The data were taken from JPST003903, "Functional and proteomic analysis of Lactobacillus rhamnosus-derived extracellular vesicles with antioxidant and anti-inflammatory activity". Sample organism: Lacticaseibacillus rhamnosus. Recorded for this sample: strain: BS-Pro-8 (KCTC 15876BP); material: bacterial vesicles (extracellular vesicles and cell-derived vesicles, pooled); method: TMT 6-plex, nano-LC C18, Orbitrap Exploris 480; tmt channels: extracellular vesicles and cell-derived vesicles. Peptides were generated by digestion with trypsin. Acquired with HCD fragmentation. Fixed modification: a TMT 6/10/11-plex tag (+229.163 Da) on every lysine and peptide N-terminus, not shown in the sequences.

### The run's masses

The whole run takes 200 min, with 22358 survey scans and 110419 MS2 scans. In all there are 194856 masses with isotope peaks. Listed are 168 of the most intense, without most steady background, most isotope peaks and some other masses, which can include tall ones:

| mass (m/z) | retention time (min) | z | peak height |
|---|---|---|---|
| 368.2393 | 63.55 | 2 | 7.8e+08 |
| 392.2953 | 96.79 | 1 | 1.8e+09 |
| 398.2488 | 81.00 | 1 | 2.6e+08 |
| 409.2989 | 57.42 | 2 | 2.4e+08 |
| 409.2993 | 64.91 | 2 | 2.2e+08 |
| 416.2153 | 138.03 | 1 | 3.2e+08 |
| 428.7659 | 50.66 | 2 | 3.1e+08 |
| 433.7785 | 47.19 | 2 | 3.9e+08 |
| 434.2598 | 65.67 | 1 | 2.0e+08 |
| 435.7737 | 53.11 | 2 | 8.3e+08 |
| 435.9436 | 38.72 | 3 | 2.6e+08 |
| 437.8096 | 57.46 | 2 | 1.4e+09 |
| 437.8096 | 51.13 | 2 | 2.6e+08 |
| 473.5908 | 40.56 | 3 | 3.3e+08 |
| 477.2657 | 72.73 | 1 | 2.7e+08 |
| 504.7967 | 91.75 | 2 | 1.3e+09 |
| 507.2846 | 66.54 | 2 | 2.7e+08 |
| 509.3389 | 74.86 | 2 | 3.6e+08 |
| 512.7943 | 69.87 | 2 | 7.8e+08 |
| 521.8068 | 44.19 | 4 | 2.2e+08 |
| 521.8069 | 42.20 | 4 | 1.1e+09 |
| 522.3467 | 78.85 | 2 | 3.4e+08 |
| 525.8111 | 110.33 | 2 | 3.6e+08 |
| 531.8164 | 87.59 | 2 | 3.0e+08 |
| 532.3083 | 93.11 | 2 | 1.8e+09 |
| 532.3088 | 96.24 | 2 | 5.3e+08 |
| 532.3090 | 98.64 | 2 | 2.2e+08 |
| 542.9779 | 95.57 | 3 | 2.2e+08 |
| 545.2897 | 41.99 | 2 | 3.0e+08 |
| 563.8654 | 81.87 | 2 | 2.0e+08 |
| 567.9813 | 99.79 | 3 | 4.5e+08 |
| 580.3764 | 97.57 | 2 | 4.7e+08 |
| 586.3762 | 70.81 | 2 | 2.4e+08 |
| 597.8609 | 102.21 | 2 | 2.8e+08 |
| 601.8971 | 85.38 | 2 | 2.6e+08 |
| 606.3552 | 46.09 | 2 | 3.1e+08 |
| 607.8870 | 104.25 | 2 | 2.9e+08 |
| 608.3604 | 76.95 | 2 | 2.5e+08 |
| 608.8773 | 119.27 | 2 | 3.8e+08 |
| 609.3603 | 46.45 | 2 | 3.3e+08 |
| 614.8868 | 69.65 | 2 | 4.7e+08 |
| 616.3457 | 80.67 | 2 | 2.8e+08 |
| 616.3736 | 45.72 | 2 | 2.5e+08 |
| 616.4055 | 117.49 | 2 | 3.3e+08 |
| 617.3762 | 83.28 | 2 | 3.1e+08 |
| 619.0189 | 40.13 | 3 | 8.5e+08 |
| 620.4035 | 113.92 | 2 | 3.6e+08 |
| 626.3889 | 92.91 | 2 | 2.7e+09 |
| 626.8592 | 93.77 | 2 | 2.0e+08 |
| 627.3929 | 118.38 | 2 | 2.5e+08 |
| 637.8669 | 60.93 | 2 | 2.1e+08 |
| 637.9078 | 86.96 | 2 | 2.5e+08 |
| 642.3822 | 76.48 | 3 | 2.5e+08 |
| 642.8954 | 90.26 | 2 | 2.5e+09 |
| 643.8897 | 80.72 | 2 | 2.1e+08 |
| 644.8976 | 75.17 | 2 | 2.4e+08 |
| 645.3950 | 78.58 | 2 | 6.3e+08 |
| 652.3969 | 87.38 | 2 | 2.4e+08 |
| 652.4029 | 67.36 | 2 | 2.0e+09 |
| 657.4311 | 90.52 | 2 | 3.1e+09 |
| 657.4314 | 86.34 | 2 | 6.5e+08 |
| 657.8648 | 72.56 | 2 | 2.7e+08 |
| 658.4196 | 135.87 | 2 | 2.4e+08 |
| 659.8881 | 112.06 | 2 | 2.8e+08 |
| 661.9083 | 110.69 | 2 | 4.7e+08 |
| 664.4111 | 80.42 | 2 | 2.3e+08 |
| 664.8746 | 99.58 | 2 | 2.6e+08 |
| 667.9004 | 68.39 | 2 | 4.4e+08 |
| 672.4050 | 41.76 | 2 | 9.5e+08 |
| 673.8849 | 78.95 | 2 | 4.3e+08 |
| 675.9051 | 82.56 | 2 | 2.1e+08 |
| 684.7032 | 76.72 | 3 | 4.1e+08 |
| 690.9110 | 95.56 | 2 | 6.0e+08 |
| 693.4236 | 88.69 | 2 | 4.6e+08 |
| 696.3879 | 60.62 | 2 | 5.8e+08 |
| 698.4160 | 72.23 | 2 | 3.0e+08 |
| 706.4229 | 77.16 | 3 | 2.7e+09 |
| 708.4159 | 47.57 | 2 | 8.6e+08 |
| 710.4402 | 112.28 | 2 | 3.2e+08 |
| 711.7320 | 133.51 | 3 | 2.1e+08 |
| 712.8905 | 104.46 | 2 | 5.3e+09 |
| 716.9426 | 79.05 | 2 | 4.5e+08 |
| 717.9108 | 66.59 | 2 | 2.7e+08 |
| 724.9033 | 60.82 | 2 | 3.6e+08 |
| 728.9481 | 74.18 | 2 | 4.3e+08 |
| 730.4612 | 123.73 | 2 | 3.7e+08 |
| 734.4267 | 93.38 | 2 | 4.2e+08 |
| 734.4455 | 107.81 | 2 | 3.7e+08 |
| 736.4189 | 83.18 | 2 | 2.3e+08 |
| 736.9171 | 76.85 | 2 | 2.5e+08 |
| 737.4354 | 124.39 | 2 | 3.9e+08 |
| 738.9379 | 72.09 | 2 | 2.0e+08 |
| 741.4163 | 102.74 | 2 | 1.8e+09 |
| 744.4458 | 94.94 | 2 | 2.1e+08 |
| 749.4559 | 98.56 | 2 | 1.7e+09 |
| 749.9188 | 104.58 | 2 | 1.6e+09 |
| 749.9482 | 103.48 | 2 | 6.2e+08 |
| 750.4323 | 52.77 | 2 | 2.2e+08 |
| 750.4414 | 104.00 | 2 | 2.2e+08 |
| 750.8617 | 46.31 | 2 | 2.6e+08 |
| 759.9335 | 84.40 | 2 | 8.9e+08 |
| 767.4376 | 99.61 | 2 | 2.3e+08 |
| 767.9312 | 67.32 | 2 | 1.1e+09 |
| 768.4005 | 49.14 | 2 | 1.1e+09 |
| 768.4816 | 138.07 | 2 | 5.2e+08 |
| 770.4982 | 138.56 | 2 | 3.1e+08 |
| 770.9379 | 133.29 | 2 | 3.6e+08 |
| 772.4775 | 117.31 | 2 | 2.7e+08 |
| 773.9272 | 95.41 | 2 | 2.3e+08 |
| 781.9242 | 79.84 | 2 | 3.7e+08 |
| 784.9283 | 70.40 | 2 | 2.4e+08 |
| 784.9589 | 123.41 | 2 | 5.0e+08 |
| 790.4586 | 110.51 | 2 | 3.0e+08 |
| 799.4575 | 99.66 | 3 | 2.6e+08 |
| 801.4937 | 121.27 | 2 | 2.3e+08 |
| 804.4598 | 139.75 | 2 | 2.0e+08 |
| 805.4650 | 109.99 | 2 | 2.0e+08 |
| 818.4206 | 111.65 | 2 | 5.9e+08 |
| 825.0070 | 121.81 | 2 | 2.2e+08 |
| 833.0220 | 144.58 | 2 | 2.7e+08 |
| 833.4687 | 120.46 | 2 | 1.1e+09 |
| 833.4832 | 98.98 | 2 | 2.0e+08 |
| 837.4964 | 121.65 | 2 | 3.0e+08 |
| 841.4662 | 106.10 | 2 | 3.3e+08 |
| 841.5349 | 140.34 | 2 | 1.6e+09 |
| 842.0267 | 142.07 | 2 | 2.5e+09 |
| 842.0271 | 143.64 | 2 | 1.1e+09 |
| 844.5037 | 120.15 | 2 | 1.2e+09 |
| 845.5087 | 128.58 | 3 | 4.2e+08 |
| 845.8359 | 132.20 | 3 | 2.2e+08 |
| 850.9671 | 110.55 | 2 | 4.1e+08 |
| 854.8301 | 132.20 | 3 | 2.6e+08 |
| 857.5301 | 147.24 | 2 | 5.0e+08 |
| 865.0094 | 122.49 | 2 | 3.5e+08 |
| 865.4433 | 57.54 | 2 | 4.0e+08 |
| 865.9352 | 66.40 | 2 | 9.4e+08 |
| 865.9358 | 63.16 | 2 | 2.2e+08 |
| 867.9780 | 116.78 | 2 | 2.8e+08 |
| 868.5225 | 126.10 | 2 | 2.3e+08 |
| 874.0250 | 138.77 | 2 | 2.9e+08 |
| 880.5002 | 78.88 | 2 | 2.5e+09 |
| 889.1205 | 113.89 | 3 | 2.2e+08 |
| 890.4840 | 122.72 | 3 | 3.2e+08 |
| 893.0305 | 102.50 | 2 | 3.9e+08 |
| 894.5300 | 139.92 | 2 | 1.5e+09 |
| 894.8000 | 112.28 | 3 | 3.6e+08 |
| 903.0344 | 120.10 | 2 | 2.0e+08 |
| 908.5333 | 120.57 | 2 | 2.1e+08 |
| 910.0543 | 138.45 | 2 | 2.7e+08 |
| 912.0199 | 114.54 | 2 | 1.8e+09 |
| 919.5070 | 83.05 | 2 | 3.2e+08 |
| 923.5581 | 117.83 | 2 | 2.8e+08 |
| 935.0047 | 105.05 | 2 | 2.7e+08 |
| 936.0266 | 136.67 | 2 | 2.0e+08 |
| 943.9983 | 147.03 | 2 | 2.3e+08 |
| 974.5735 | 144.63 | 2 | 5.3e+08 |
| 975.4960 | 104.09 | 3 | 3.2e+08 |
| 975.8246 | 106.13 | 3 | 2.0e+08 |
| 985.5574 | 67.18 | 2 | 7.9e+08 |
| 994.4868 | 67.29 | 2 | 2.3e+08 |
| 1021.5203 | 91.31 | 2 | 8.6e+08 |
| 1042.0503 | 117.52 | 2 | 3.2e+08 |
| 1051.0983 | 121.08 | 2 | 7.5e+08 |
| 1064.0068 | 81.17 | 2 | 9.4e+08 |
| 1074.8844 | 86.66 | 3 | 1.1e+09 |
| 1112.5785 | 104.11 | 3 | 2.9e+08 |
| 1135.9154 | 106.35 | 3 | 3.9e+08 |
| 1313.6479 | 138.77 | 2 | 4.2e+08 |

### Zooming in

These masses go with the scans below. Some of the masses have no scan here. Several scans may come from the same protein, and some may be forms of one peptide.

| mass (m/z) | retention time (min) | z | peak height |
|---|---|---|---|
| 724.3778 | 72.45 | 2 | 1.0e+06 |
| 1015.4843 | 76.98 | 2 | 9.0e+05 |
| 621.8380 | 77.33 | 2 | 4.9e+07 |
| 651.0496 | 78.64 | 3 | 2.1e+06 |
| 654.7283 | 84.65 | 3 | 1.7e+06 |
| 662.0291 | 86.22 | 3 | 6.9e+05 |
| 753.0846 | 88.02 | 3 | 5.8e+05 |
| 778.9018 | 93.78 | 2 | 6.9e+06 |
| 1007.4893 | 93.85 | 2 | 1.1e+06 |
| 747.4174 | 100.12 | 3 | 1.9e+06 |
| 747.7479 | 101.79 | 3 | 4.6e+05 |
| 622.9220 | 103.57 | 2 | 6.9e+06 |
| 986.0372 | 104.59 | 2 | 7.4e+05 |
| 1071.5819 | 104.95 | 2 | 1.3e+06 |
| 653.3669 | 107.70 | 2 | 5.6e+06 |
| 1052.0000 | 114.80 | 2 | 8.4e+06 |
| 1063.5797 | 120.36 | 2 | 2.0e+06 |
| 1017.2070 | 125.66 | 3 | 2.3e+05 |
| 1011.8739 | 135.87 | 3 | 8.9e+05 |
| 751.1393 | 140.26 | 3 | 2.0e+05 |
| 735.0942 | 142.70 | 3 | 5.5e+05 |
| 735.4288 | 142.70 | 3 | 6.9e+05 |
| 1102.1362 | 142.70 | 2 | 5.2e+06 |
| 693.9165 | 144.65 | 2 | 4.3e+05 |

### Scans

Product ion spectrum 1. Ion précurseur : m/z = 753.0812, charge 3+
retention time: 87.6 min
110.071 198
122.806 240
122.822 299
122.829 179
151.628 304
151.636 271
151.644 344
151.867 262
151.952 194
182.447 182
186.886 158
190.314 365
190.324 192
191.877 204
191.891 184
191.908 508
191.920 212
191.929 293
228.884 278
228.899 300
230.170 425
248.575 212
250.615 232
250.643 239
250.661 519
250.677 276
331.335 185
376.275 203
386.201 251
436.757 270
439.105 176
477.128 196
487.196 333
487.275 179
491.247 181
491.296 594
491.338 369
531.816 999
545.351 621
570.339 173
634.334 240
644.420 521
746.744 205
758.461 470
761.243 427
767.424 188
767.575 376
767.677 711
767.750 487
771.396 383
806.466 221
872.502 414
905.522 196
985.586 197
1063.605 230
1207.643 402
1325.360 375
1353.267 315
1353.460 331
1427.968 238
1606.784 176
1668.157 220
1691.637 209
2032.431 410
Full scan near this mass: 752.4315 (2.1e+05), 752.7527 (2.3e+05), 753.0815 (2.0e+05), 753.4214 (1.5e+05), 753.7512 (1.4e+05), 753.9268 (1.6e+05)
Best candidate: TTLVNNLGSGTVVHQAM[Oxidation]IR with an M+1 precursor
ID confidence: high, 90%
Other candidates: none found
Ions assigned:
m/z 110.071: H immonium
m/z 230.170: whole tag
m/z 386.201: y6^2
m/z 545.351: b3
m/z 570.339: y5-64
m/z 634.334: y5
m/z 644.420: b4
m/z 746.744: p-18^3
m/z 758.461: b5
m/z 771.396: y6
m/z 806.466: y7-64
m/z 872.502: b6
m/z 985.586: b7
m/z 1063.605: y10-64

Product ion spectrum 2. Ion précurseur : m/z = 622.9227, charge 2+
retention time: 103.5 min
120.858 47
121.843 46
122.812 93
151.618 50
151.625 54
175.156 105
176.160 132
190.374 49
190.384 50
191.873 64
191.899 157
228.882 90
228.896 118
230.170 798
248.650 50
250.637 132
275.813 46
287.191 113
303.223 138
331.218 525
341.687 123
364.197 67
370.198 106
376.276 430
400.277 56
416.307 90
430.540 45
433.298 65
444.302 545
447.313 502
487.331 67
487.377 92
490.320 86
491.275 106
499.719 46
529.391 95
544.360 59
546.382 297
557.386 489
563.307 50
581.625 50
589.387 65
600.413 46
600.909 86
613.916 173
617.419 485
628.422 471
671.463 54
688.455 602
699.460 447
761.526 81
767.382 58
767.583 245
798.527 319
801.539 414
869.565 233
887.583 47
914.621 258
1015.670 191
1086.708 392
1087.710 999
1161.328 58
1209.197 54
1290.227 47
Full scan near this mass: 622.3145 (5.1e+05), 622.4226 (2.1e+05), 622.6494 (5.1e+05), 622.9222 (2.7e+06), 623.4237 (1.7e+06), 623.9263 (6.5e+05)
Best candidate: TILAAVAK
ID confidence: very high, 99%
Other candidates: none found
Ions assigned:
m/z 230.170: whole tag
m/z 303.223: a1
m/z 331.218: b1
m/z 376.276: y1
m/z 416.307: a2
m/z 444.302: b2
m/z 447.313: y2
m/z 529.391: a3
m/z 546.382: y3
m/z 557.386: b3
m/z 613.916: p-18^2
m/z 617.419: y4
m/z 628.422: b4
m/z 671.463: a5
m/z 688.455: y5
m/z 699.460: b5
m/z 798.527: b6
m/z 801.539: y6
m/z 869.565: b7
m/z 914.621: y7

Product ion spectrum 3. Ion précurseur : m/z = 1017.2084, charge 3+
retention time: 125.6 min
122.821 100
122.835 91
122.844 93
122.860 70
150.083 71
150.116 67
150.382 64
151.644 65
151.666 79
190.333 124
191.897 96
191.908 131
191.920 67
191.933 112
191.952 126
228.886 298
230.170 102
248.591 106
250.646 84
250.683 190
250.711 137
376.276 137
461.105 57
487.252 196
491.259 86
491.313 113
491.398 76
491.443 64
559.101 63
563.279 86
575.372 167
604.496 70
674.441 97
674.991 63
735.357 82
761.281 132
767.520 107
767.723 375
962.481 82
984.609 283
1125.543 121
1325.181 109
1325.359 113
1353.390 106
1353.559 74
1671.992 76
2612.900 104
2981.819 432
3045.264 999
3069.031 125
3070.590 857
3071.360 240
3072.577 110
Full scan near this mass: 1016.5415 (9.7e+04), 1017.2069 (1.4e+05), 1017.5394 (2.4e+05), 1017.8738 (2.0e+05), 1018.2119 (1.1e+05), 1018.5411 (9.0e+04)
Best candidate: TM[Oxidation]QELNYQVDDQLLEPNVVAQK
ID confidence: high, 90%
Other candidates: none found
Ions assigned:
m/z 230.170: whole tag
m/z 376.276: y1
m/z 575.372: y3
m/z 674.441: y4
m/z 735.357: b4
m/z 962.481: b6
m/z 984.609: y7
m/z 1125.543: b7

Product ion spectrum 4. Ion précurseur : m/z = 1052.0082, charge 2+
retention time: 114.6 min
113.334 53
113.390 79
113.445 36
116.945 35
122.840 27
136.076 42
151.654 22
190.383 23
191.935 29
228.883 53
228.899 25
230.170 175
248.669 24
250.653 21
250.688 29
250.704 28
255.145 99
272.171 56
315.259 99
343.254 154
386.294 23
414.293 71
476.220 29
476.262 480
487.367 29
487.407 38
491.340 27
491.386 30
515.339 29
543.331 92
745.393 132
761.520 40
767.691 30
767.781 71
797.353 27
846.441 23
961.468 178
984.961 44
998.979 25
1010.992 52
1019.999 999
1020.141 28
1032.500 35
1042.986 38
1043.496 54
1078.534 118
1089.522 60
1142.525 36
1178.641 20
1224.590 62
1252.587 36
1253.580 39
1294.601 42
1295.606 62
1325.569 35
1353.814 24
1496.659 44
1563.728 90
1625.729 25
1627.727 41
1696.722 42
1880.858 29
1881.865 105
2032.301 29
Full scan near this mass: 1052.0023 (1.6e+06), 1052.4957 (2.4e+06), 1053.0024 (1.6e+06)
Best candidate: LAESDTDAGYM[Oxidation]LDGFPR
ID confidence: high, 90%
Other candidates: none found
Ions assigned:
m/z 136.076: Y immonium
m/z 230.170: whole tag
m/z 255.145: y2-17
m/z 272.171: y2
m/z 315.259: a1
m/z 343.254: b1
m/z 386.294: a2
m/z 414.293: b2
m/z 476.262: y4
m/z 515.339: a3
m/z 543.331: b3
m/z 745.393: b5
m/z 846.441: b6
m/z 961.468: b7
m/z 1019.999: p-64^2
m/z 1032.500: b8
m/z 1042.986: p-18^2
m/z 1043.496: p-17^2
m/z 1078.534: y10-64
m/z 1089.522: b9
m/z 1142.525: y10
m/z 1224.590: a10
m/z 1252.587: b10
m/z 1253.580: b10 isotope
m/z 1294.601: y12-64
m/z 1295.606: y12-64 isotope
m/z 1496.659: y14-64
m/z 1563.728: b13-64
m/z 1627.727: b13

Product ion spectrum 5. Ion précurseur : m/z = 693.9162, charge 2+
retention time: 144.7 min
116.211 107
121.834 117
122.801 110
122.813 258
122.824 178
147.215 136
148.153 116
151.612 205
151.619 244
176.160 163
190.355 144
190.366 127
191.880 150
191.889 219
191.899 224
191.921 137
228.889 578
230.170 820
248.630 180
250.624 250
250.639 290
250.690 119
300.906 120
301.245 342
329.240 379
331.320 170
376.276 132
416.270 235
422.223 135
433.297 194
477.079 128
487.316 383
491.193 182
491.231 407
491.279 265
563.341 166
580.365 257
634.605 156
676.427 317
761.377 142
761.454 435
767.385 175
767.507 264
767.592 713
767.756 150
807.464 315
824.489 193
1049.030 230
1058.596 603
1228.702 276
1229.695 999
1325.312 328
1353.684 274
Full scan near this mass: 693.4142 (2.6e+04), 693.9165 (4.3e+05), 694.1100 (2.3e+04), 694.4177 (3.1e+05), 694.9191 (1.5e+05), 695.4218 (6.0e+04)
Best candidate: VSFLMFGK
ID confidence: very high, 99%
Other candidates: none found
Ions assigned:
m/z 230.170: whole tag
m/z 301.245: a1
m/z 329.240: b1
m/z 376.276: y1
m/z 416.270: b2
m/z 433.297: y2
m/z 563.341: b3
m/z 580.365: y3
m/z 676.427: b4
m/z 807.464: b5
m/z 824.489: y5
m/z 1058.596: y7

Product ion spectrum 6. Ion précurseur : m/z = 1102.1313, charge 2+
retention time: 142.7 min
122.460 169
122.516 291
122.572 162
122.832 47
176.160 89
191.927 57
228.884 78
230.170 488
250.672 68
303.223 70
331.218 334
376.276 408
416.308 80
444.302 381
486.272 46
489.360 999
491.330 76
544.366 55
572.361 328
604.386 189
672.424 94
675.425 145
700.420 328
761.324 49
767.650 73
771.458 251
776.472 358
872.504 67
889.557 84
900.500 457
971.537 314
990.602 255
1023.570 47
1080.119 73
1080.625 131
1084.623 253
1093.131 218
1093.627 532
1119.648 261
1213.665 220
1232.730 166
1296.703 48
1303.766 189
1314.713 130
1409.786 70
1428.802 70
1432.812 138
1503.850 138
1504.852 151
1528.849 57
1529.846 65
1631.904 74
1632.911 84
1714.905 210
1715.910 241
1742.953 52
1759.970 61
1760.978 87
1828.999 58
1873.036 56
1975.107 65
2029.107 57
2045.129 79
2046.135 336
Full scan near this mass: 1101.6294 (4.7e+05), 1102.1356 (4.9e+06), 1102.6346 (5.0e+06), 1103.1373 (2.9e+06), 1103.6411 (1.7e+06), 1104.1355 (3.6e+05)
Best candidate: TIQQAEALETITADLK
ID confidence: very high, 99%
Other candidates: none found
Ions assigned:
m/z 230.170: whole tag
m/z 303.223: a1
m/z 331.218: b1
m/z 376.276: y1
m/z 416.308: a2
m/z 444.302: b2
m/z 489.360: y2
m/z 544.366: a3
m/z 572.361: b3
m/z 604.386: y3
m/z 672.424: a4
m/z 675.425: y4
m/z 700.420: b4
m/z 771.458: b5
m/z 776.472: y5
m/z 872.504: a6
m/z 889.557: y6
m/z 900.500: b6
m/z 971.537: b7
m/z 990.602: y7
m/z 1084.623: b8
m/z 1093.131: p-18^2
m/z 1093.627: p-17^2
m/z 1119.648: y8
m/z 1213.665: b9
m/z 1232.730: y9
m/z 1296.703: b10-18
m/z 1303.766: y10
m/z 1314.713: b10
m/z 1409.786: b11-18
m/z 1432.812: y11
m/z 1503.850: y12
m/z 1504.852: y12 isotope
m/z 1528.849: b12
m/z 1529.846: b12 isotope
m/z 1631.904: y13
m/z 1632.911: y13 isotope
m/z 1714.905: b14
m/z 1715.910: b14 isotope
m/z 1742.953: y14-17
m/z 1759.970: y14
m/z 1760.978: y14 isotope
m/z 1873.036: y15

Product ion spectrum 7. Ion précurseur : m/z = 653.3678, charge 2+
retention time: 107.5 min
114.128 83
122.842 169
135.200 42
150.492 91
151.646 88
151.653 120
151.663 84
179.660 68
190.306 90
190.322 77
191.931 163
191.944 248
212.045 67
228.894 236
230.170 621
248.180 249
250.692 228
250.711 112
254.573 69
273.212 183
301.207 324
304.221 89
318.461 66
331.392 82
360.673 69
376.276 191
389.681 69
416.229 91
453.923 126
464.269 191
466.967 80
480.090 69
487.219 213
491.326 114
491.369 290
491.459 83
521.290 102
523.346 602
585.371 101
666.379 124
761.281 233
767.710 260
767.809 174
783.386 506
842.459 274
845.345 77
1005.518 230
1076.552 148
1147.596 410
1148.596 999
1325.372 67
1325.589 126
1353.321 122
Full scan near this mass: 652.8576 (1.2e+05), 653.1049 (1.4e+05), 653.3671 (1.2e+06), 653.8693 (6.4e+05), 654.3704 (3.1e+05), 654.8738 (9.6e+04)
Best candidate: AYGFDFK
ID confidence: very high, 98%
Other candidates: none found
Ions assigned:
m/z 230.170: whole tag
m/z 273.212: a1
m/z 301.207: b1
m/z 376.276: y1
m/z 464.269: b2
m/z 521.290: b3
m/z 523.346: y2
m/z 783.386: b5
m/z 842.459: y5
m/z 1005.518: y6

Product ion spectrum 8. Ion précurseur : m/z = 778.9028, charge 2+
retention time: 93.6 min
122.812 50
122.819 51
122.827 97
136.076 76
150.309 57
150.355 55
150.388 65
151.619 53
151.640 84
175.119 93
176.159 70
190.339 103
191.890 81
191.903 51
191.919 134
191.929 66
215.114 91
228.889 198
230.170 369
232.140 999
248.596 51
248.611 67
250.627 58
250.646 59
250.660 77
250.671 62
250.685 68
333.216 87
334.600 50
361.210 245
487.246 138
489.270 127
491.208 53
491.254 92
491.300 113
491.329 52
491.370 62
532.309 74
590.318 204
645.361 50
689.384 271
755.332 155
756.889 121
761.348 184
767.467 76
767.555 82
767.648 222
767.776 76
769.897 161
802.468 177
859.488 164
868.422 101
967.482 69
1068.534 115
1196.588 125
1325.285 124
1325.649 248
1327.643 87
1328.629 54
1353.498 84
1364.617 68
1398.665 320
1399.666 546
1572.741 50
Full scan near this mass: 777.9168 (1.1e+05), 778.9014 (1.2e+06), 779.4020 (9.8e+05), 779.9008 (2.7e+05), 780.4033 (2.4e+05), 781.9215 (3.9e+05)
Best candidate: MQTVLGYSTDGR
ID confidence: very high, 99%
Other candidates: none found
Ions assigned:
m/z 136.076: Y immonium
m/z 175.119: y1
m/z 215.114: y2-17
m/z 230.170: whole tag
m/z 232.140: y2
m/z 333.216: a1
m/z 361.210: b1
m/z 489.270: b2
m/z 590.318: b3
m/z 689.384: b4
m/z 755.332: y7
m/z 769.897: p-18^2
m/z 802.468: b5
m/z 859.488: b6
m/z 868.422: y8
m/z 967.482: y9
m/z 1068.534: y10
m/z 1196.588: y11
m/z 1325.649: b10

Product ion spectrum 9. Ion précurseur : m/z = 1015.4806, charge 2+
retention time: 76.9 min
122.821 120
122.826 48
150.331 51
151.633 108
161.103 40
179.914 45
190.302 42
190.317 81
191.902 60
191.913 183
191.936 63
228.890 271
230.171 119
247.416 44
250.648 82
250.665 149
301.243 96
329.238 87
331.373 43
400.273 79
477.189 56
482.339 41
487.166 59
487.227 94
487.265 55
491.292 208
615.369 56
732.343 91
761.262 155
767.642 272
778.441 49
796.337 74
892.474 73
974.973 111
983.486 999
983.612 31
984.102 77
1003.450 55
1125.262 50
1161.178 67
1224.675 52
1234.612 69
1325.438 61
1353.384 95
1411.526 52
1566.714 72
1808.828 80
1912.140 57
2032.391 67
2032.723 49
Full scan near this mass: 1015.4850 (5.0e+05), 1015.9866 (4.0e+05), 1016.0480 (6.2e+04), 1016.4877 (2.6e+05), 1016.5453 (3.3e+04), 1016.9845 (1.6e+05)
Best candidate: VASQYNAGVDSSWM[Oxidation]NR
ID confidence: high, 90%
Other candidates: none found
Ions assigned:
m/z 230.171: whole tag
m/z 301.243: a1
m/z 329.238: b1
m/z 400.273: b2
m/z 615.369: b4
m/z 732.343: y6-64
m/z 778.441: b5
m/z 796.337: y6
m/z 892.474: b6
m/z 983.486: p-64^2
m/z 1003.450: y9-64
m/z 1234.612: b10

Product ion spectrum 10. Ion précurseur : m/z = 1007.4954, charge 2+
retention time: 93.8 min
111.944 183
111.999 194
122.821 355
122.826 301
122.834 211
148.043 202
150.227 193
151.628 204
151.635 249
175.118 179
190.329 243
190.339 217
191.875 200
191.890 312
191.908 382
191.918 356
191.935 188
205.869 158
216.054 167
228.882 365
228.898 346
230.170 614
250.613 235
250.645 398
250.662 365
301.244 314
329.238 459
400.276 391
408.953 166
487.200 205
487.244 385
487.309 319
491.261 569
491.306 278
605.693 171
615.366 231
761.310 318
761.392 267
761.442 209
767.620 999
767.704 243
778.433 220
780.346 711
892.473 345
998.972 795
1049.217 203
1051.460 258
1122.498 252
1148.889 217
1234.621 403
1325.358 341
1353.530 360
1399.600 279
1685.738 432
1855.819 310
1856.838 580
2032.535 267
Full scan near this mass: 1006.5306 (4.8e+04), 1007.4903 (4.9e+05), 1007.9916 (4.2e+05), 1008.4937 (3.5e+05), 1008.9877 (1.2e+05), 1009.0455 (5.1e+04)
Relative to scan 9, this peptide measures about 15.97 Da lighter. The peaks in common include that scan's b1, b2, b4, b5, b6 and b10.
Best candidate: VASQYNAGVDSSWMNR
ID confidence: high, 90%
Other candidates: none found
Ions assigned:
m/z 175.118: y1
m/z 230.170: whole tag
m/z 301.244: a1
m/z 329.238: b1
m/z 400.276: b2
m/z 487.309: b3
m/z 615.366: b4
m/z 761.392: b5-17
m/z 778.433: b5
m/z 780.346: y6
m/z 892.473: b6
m/z 998.972: p-17^2
m/z 1051.460: y9
m/z 1122.498: y10
m/z 1234.621: b10
m/z 1399.600: y12
m/z 1685.738: y15

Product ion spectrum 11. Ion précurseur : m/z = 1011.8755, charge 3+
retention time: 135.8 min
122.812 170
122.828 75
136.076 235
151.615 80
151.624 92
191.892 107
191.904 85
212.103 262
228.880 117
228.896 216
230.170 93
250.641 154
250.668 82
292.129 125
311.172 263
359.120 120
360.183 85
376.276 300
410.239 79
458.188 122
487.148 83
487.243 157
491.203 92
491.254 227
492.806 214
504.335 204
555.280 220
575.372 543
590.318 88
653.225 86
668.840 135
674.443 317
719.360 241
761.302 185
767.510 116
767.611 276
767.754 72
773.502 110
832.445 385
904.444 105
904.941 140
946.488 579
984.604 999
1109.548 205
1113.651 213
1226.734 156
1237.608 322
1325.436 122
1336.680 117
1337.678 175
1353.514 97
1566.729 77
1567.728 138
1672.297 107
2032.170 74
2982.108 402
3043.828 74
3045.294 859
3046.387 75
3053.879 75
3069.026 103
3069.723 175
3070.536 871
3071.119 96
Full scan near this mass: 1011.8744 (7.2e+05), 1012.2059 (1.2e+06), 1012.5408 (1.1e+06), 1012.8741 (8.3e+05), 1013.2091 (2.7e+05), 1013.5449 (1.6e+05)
Relative to scan 3, the neutral mass is about 16.00 Da lighter. The peaks in common include scan 3's y1, y3, y4 and y7. Moved by the same mass: that scan's b4 to 719.360, b6 to 946.488, b7 to 1109.548.
Best candidate: TMQELNYQVDDQLLEPNVVAQK
ID confidence: very high, 99%
Other candidates: none found
Ions assigned:
m/z 136.076: Y immonium
m/z 212.103: internal-PN
m/z 230.170: whole tag
m/z 292.129: internal-YQ
m/z 311.172: internal-PNV
m/z 359.120: internal-DDQ
m/z 376.276: y1
m/z 410.239: internal-PNVV
m/z 458.188: internal-QVDD
m/z 492.806: y7^2
m/z 504.335: y2
m/z 575.372: y3
m/z 590.318: b3
m/z 674.443: y4
m/z 719.360: b4
m/z 773.502: y5
m/z 832.445: b5
m/z 946.488: b6
m/z 984.604: y7
m/z 1109.548: b7
m/z 1113.651: y8
m/z 1226.734: y9
m/z 1237.608: b8
m/z 1336.680: b9
m/z 1337.678: b9 isotope
m/z 1566.729: b11
m/z 1567.728: b11 isotope

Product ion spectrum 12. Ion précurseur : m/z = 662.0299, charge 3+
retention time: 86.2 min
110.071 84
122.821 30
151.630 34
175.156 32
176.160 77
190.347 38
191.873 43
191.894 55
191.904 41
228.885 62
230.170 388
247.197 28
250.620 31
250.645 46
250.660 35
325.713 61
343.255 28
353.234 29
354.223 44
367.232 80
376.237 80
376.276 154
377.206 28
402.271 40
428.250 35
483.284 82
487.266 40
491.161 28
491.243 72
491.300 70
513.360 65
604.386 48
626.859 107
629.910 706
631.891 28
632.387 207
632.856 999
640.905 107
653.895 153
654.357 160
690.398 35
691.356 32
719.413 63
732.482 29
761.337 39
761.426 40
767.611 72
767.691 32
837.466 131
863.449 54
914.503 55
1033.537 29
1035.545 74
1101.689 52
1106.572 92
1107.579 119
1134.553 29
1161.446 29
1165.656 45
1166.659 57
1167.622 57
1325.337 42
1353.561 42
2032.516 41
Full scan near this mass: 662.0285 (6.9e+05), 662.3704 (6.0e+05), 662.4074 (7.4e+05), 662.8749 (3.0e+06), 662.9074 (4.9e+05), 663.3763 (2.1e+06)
Best candidate: GLLHTVN[Deamidated]GDQDIDK
ID confidence: high, 90%
Other candidates: none found
Ions assigned:
m/z 110.071: H immonium
m/z 230.170: whole tag
m/z 325.713: b4^2
m/z 367.232: b5-18^2
m/z 376.237: b5^2
m/z 376.276: y1
m/z 483.284: b7^2
m/z 491.243: y11^3
m/z 491.300: y2
m/z 513.360: b3
m/z 604.386: y3
m/z 719.413: y4
m/z 1134.553: y8

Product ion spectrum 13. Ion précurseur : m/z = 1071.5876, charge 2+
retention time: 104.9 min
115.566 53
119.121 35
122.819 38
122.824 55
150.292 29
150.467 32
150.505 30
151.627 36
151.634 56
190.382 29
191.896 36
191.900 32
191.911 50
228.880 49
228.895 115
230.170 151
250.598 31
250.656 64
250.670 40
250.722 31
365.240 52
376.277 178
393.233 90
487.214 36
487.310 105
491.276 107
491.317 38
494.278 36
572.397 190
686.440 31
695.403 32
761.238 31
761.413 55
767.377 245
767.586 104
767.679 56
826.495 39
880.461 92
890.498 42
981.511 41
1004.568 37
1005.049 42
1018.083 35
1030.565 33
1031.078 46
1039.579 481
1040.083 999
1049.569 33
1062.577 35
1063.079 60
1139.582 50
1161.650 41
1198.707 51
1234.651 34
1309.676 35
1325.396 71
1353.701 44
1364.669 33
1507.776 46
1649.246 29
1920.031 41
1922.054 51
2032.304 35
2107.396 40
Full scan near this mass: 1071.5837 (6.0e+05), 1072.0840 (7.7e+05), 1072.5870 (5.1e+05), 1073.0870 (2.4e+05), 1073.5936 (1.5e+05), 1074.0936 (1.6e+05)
Best candidate: YTGTDITGTLGM[Oxidation]NPVK
ID confidence: very high, 99%
Other candidates: none found
Ions assigned:
m/z 230.170: whole tag
m/z 365.240: a1
m/z 376.277: y1
m/z 393.233: b1
m/z 494.278: b2
m/z 572.397: y3
m/z 686.440: y4
m/z 767.377: b5
m/z 826.495: y6-64
m/z 880.461: b6
m/z 890.498: y6
m/z 981.511: b7
m/z 1039.579: p-64^2
m/z 1040.083: p-64^2 isotope
m/z 1062.577: p-18^2
m/z 1063.079: p-18^2 isotope
m/z 1139.582: b9
m/z 1161.650: y9
m/z 1198.707: y10-64
m/z 1234.651: b10-18
m/z 1309.676: b11

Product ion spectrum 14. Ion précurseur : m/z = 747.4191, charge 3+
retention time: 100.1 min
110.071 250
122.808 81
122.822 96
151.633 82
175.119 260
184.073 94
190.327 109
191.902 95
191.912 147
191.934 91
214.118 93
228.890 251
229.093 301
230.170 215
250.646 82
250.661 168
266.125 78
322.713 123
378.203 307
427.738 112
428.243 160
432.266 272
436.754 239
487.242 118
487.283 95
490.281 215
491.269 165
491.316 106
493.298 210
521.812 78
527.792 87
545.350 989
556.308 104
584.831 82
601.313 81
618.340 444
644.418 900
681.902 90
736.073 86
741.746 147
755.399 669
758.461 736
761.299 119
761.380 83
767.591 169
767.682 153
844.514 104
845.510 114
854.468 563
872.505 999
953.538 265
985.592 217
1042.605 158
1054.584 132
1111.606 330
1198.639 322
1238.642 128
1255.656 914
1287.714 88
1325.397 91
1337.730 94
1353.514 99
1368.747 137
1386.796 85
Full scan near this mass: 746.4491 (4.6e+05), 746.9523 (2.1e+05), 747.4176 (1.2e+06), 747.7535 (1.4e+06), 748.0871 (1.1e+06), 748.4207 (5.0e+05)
Best candidate: TTLVNNLGSGTVVHQAMIR
ID confidence: very high, 99%
Other candidates: none found
Ions assigned:
m/z 110.071: H immonium
m/z 175.119: y1
m/z 214.118: internal-VN
m/z 229.093: internal-NN
m/z 230.170: whole tag
m/z 266.125: internal-HQ
m/z 378.203: y6^2
m/z 427.738: y7^2
m/z 432.266: b2
m/z 490.281: y4
m/z 527.792: y9^2
m/z 545.350: b3
m/z 556.308: y10^2
m/z 601.313: y5-17
m/z 618.340: y5
m/z 644.418: b4
m/z 741.746: p-17^3
m/z 755.399: y6
m/z 758.461: b5
m/z 844.514: a6
m/z 854.468: y7
m/z 872.505: b6
m/z 953.538: y8
m/z 985.592: b7
m/z 1042.605: b8
m/z 1054.584: y9
m/z 1111.606: y10
m/z 1198.639: y11
m/z 1238.642: y12-17
m/z 1255.656: y12
m/z 1287.714: b11
m/z 1368.747: y13

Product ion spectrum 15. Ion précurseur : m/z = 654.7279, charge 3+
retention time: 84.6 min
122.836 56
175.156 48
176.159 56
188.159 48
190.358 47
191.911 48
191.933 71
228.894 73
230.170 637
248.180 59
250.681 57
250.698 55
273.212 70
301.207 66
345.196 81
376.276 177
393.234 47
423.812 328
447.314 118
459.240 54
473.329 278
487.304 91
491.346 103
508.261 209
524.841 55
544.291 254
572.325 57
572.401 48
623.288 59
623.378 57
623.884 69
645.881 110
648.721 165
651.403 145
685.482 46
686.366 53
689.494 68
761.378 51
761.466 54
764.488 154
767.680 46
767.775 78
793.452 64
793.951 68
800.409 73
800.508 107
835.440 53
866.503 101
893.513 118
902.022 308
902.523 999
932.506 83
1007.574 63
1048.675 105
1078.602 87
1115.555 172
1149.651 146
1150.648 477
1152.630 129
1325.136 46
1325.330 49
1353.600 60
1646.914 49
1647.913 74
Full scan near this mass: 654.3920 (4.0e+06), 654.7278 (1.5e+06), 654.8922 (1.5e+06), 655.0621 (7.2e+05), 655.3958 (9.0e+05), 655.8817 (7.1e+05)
Best candidate: DNLNNISDLKK with an M+1 precursor
ID confidence: very high, 99%
Other candidates: none found
Ions assigned:
m/z 230.170: whole tag
m/z 345.196: b1
m/z 376.276: y1
m/z 423.812: y3^2
m/z 459.240: b2
m/z 524.841: y5^2
m/z 572.325: b3
m/z 648.721: p-17^3
m/z 686.366: b4
m/z 793.452: b10^2
m/z 793.951: b10^2 isotope
m/z 800.409: b5
m/z 1048.675: y5
m/z 1115.555: b8

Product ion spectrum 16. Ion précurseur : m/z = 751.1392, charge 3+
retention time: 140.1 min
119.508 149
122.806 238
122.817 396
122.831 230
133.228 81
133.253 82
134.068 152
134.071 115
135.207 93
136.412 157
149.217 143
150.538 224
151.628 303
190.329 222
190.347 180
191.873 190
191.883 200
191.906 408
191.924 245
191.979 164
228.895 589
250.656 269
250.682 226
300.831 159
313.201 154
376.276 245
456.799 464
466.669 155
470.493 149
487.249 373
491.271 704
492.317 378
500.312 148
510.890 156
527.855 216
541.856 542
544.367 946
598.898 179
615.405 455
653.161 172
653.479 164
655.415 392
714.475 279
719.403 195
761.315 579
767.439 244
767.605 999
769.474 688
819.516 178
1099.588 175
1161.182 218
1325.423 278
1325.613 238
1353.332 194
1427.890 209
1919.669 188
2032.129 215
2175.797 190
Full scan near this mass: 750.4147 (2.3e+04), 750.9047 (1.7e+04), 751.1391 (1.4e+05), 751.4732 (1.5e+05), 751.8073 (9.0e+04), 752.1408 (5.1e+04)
Best candidate: KPLDAVINIDVAPAK
ID confidence: very high, 99%
Other candidates: none found
Ions assigned:
m/z 376.276: y1
m/z 456.799: b4^2
m/z 492.317: b5^2
m/z 541.856: b6^2
m/z 544.367: y3
m/z 615.405: y4
m/z 655.415: b8^2
m/z 714.475: y5
m/z 719.403: y12-17^2
m/z 769.474: b10^2

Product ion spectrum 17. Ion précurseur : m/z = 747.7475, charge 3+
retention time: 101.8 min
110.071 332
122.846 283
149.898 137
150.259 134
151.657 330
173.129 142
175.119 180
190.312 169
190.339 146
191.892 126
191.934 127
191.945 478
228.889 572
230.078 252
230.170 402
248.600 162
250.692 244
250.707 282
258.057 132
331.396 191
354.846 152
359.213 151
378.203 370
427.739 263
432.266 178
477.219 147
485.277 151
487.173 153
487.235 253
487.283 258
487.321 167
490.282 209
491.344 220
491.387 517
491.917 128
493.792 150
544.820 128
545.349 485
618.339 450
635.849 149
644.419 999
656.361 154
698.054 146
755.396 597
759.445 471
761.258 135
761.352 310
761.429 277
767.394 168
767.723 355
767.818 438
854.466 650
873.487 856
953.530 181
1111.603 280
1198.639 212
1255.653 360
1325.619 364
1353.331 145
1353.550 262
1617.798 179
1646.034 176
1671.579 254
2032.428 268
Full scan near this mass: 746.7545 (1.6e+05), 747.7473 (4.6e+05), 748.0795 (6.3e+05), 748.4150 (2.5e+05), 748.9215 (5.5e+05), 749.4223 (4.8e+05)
Against scan 14, the neutral mass is about 0.99 Da heavier. Recurring here: scan 14's y6, y6^2, y7, y7^2, y8, y10, y11 and y12. Shifted by that mass: that scan's b5 to 759.445, b6 to 873.487.
Best candidate: TTLVN[Deamidated]NLGSGTVVHQAMIR
ID confidence: high, 90%
Other candidates: none found
Ions assigned:
m/z 110.071: H immonium
m/z 175.119: y1
m/z 230.170: whole tag
m/z 378.203: y6^2
m/z 427.739: y7^2
m/z 432.266: b2
m/z 490.282: y4
m/z 545.349: b3
m/z 618.339: y5
m/z 644.419: b4
m/z 755.396: y6
m/z 759.445: b5
m/z 854.466: y7
m/z 873.487: b6
m/z 953.530: y8
m/z 1111.603: y10
m/z 1198.639: y11
m/z 1255.653: y12

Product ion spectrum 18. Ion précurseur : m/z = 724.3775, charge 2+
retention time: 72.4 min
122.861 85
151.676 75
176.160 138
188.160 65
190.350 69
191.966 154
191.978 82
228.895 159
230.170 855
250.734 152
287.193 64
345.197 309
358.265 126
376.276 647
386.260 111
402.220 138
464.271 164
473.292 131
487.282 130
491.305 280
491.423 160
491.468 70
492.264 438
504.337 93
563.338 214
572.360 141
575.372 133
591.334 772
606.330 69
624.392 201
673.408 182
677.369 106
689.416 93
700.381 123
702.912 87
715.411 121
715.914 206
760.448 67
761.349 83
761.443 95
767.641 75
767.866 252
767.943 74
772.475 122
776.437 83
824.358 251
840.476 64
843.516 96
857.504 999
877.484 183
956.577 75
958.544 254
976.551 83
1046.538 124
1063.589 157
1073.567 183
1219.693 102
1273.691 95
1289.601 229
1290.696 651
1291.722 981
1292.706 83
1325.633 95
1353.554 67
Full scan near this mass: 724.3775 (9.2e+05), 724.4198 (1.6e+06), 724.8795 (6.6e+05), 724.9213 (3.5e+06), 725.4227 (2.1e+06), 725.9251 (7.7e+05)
Best candidate: GDGYSDFTK
ID confidence: high, 90%
Other candidates: none found
Ions assigned:
m/z 230.170: whole tag
m/z 287.193: b1
m/z 358.265: y1-18
m/z 376.276: y1
m/z 402.220: b2
m/z 624.392: y3
m/z 824.358: b6
m/z 1046.538: y7

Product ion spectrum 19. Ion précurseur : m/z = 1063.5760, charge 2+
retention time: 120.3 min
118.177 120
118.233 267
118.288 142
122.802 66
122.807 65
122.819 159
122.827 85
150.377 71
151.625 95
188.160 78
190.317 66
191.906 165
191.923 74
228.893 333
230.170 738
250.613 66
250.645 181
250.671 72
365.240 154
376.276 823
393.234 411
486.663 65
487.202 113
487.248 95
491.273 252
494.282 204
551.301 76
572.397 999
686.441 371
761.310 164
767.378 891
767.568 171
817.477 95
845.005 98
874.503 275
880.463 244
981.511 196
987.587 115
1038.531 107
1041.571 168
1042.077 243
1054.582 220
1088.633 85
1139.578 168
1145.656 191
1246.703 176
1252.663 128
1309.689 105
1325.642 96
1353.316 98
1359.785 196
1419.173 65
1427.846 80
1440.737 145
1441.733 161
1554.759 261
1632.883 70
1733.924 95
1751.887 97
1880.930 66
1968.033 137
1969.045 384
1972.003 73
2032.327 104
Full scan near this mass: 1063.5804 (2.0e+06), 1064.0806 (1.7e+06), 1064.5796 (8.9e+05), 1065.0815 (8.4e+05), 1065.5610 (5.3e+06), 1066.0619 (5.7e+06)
Compared with scan 13, this peptide measures about 16.02 Da lighter. Shared peaks include scan 13's b5, b6, b7, b9, b11, y1, y3 and y4.
Best candidate: YTGTDITGTLGMNPVK
ID confidence: high, 90%
Other candidates: none found
Ions assigned:
m/z 230.170: whole tag
m/z 365.240: a1
m/z 376.276: y1
m/z 393.234: b1
m/z 494.282: b2
m/z 551.301: b3
m/z 572.397: y3
m/z 686.441: y4
m/z 767.378: b5
m/z 817.477: y5
m/z 874.503: y6
m/z 880.463: b6
m/z 981.511: b7
m/z 987.587: y7
m/z 1038.531: b8
m/z 1054.582: p-18^2
m/z 1088.633: y8
m/z 1139.578: b9
m/z 1145.656: y9
m/z 1246.703: y10
m/z 1252.663: b10
m/z 1309.689: b11
m/z 1359.785: y11
m/z 1440.737: b12
m/z 1441.733: b12 isotope
m/z 1554.759: b13
m/z 1632.883: y14
m/z 1733.924: y15

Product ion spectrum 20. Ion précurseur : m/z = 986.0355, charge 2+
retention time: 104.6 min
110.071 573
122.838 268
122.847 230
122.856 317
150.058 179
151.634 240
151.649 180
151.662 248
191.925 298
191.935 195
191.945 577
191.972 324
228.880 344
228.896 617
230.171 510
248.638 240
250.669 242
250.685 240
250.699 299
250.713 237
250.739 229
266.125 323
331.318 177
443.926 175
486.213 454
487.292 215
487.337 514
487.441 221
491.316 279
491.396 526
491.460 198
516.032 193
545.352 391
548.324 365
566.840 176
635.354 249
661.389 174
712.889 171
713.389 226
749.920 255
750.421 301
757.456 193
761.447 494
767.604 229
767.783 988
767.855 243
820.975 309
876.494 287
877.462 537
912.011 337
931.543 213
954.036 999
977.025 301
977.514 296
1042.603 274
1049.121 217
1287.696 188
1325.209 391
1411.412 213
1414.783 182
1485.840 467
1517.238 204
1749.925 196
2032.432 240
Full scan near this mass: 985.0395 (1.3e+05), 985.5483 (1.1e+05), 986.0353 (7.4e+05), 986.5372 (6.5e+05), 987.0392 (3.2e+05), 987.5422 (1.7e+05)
Best candidate: TTLVNNLGSGTVVHQAM
ID confidence: very low, 30%
Other candidates: none found
Ions assigned:
m/z 110.071: H immonium
m/z 150.058: y1
m/z 230.171: whole tag
m/z 486.213: y4
m/z 545.352: b3
m/z 977.025: p-18^2
m/z 977.514: p-17^2
m/z 1042.603: b8
m/z 1287.696: b11
m/z 1485.840: b13

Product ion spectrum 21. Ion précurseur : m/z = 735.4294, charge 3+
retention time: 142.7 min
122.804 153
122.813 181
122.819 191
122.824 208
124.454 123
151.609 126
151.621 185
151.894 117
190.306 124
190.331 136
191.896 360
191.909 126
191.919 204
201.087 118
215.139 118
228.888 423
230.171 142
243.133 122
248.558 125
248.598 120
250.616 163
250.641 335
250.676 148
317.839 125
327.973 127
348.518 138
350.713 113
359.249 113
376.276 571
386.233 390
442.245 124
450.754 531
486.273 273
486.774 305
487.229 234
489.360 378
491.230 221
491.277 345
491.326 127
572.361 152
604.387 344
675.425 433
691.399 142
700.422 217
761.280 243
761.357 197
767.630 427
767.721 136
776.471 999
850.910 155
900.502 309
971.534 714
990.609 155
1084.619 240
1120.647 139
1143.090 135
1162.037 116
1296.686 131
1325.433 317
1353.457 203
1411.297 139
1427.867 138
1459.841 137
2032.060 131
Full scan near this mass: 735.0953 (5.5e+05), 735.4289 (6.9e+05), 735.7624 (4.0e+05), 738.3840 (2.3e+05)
Best candidate: TIQQAEALETITADLK with an M+1 precursor
ID confidence: very high, 99%
Other candidates: none found
Ions assigned:
m/z 230.171: whole tag
m/z 359.249: y1-17
m/z 376.276: y1
m/z 489.360: y2
m/z 572.361: b3
m/z 604.387: y3
m/z 675.425: y4
m/z 700.422: b4
m/z 776.471: y5
m/z 900.502: b6
m/z 971.534: b7
m/z 990.609: y7
m/z 1084.619: b8

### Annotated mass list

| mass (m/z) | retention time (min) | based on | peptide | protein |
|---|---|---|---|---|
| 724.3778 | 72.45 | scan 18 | GDGYSDFTK | Osmoprotectant ABC transporter substrate-binding protein (A0AAP8J1V4) |
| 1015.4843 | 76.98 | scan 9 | VASQYNAGVDSSWM[Oxidation]NR | Osmoprotectant ABC transporter substrate-binding protein (A0AAP8J1V4) |
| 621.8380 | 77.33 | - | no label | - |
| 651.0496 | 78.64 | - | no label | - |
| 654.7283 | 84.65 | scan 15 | DNLNNISDLKK with an M+1 precursor | Osmoprotectant ABC transporter substrate-binding protein (A0AAP8J1V4) |
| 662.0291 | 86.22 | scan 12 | GLLHTVN[Deamidated]GDQDIDK | adk |
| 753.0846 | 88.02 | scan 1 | TTLVNNLGSGTVVHQAM[Oxidation]IR with an M+1 precursor | Osmoprotectant ABC transporter substrate-binding protein (A0AAP8J1V4) |
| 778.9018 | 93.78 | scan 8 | MQTVLGYSTDGR | Osmoprotectant ABC transporter substrate-binding protein (A0AAP8J1V4) |
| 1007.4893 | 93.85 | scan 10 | VASQYNAGVDSSWMNR | Osmoprotectant ABC transporter substrate-binding protein (A0AAP8J1V4) |
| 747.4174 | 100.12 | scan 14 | TTLVNNLGSGTVVHQAMIR | Osmoprotectant ABC transporter substrate-binding protein (A0AAP8J1V4) |
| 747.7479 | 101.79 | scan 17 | TTLVN[Deamidated]NLGSGTVVHQAMIR | Osmoprotectant ABC transporter substrate-binding protein (A0AAP8J1V4) |
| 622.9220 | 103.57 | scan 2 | TILAAVAK | adk |
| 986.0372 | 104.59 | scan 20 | TTLVNNLGSGTVVHQAM (only a guess) | Osmoprotectant ABC transporter substrate-binding protein (A0AAP8J1V4), if the peptide is right |
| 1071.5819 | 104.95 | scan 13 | YTGTDITGTLGM[Oxidation]NPVK | Osmoprotectant ABC transporter substrate-binding protein (A0AAP8J1V4) |
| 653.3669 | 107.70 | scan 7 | AYGFDFK | Osmoprotectant ABC transporter substrate-binding protein (A0AAP8J1V4) |
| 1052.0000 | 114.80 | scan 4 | LAESDTDAGYM[Oxidation]LDGFPR | adk |
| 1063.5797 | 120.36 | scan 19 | YTGTDITGTLGMNPVK | Osmoprotectant ABC transporter substrate-binding protein (A0AAP8J1V4) |
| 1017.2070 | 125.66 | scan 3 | TM[Oxidation]QELNYQVDDQLLEPNVVAQK | Osmoprotectant ABC transporter substrate-binding protein (A0AAP8J1V4) |
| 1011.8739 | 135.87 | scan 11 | TMQELNYQVDDQLLEPNVVAQK | Osmoprotectant ABC transporter substrate-binding protein (A0AAP8J1V4) |
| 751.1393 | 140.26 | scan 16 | KPLDAVINIDVAPAK | adk |
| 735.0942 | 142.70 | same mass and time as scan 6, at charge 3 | TIQQAEALETITADLK | adk |
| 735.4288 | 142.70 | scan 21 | TIQQAEALETITADLK with an M+1 precursor | adk |
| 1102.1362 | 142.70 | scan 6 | TIQQAEALETITADLK | adk |
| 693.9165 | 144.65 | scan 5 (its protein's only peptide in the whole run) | VSFLMFGK | Pore-forming protein (A0A7Y7UK29) (rests on one peptide) |

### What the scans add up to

- Scans 1, 3, 7, 8, 9, 10, 11, 13, 14, 15, 17, 18 and 19: 8 peptides of Osmoprotectant ABC transporter substrate-binding protein (CYJ91_06055, A0AAP8J1V4). These scans cover residues 65-83, 93-108, 151-177, 179-194, 213-224 and 275-296 of its 309 residues. Scan 20 may belong here too.
- Scans 2, 4, 6, 12, 16 and 21: 5 peptides of Adenylate kinase (adk, A0A0D6U9Y2). These scans cover residues 72-119, 191-204 and 211-218 of its 218 residues.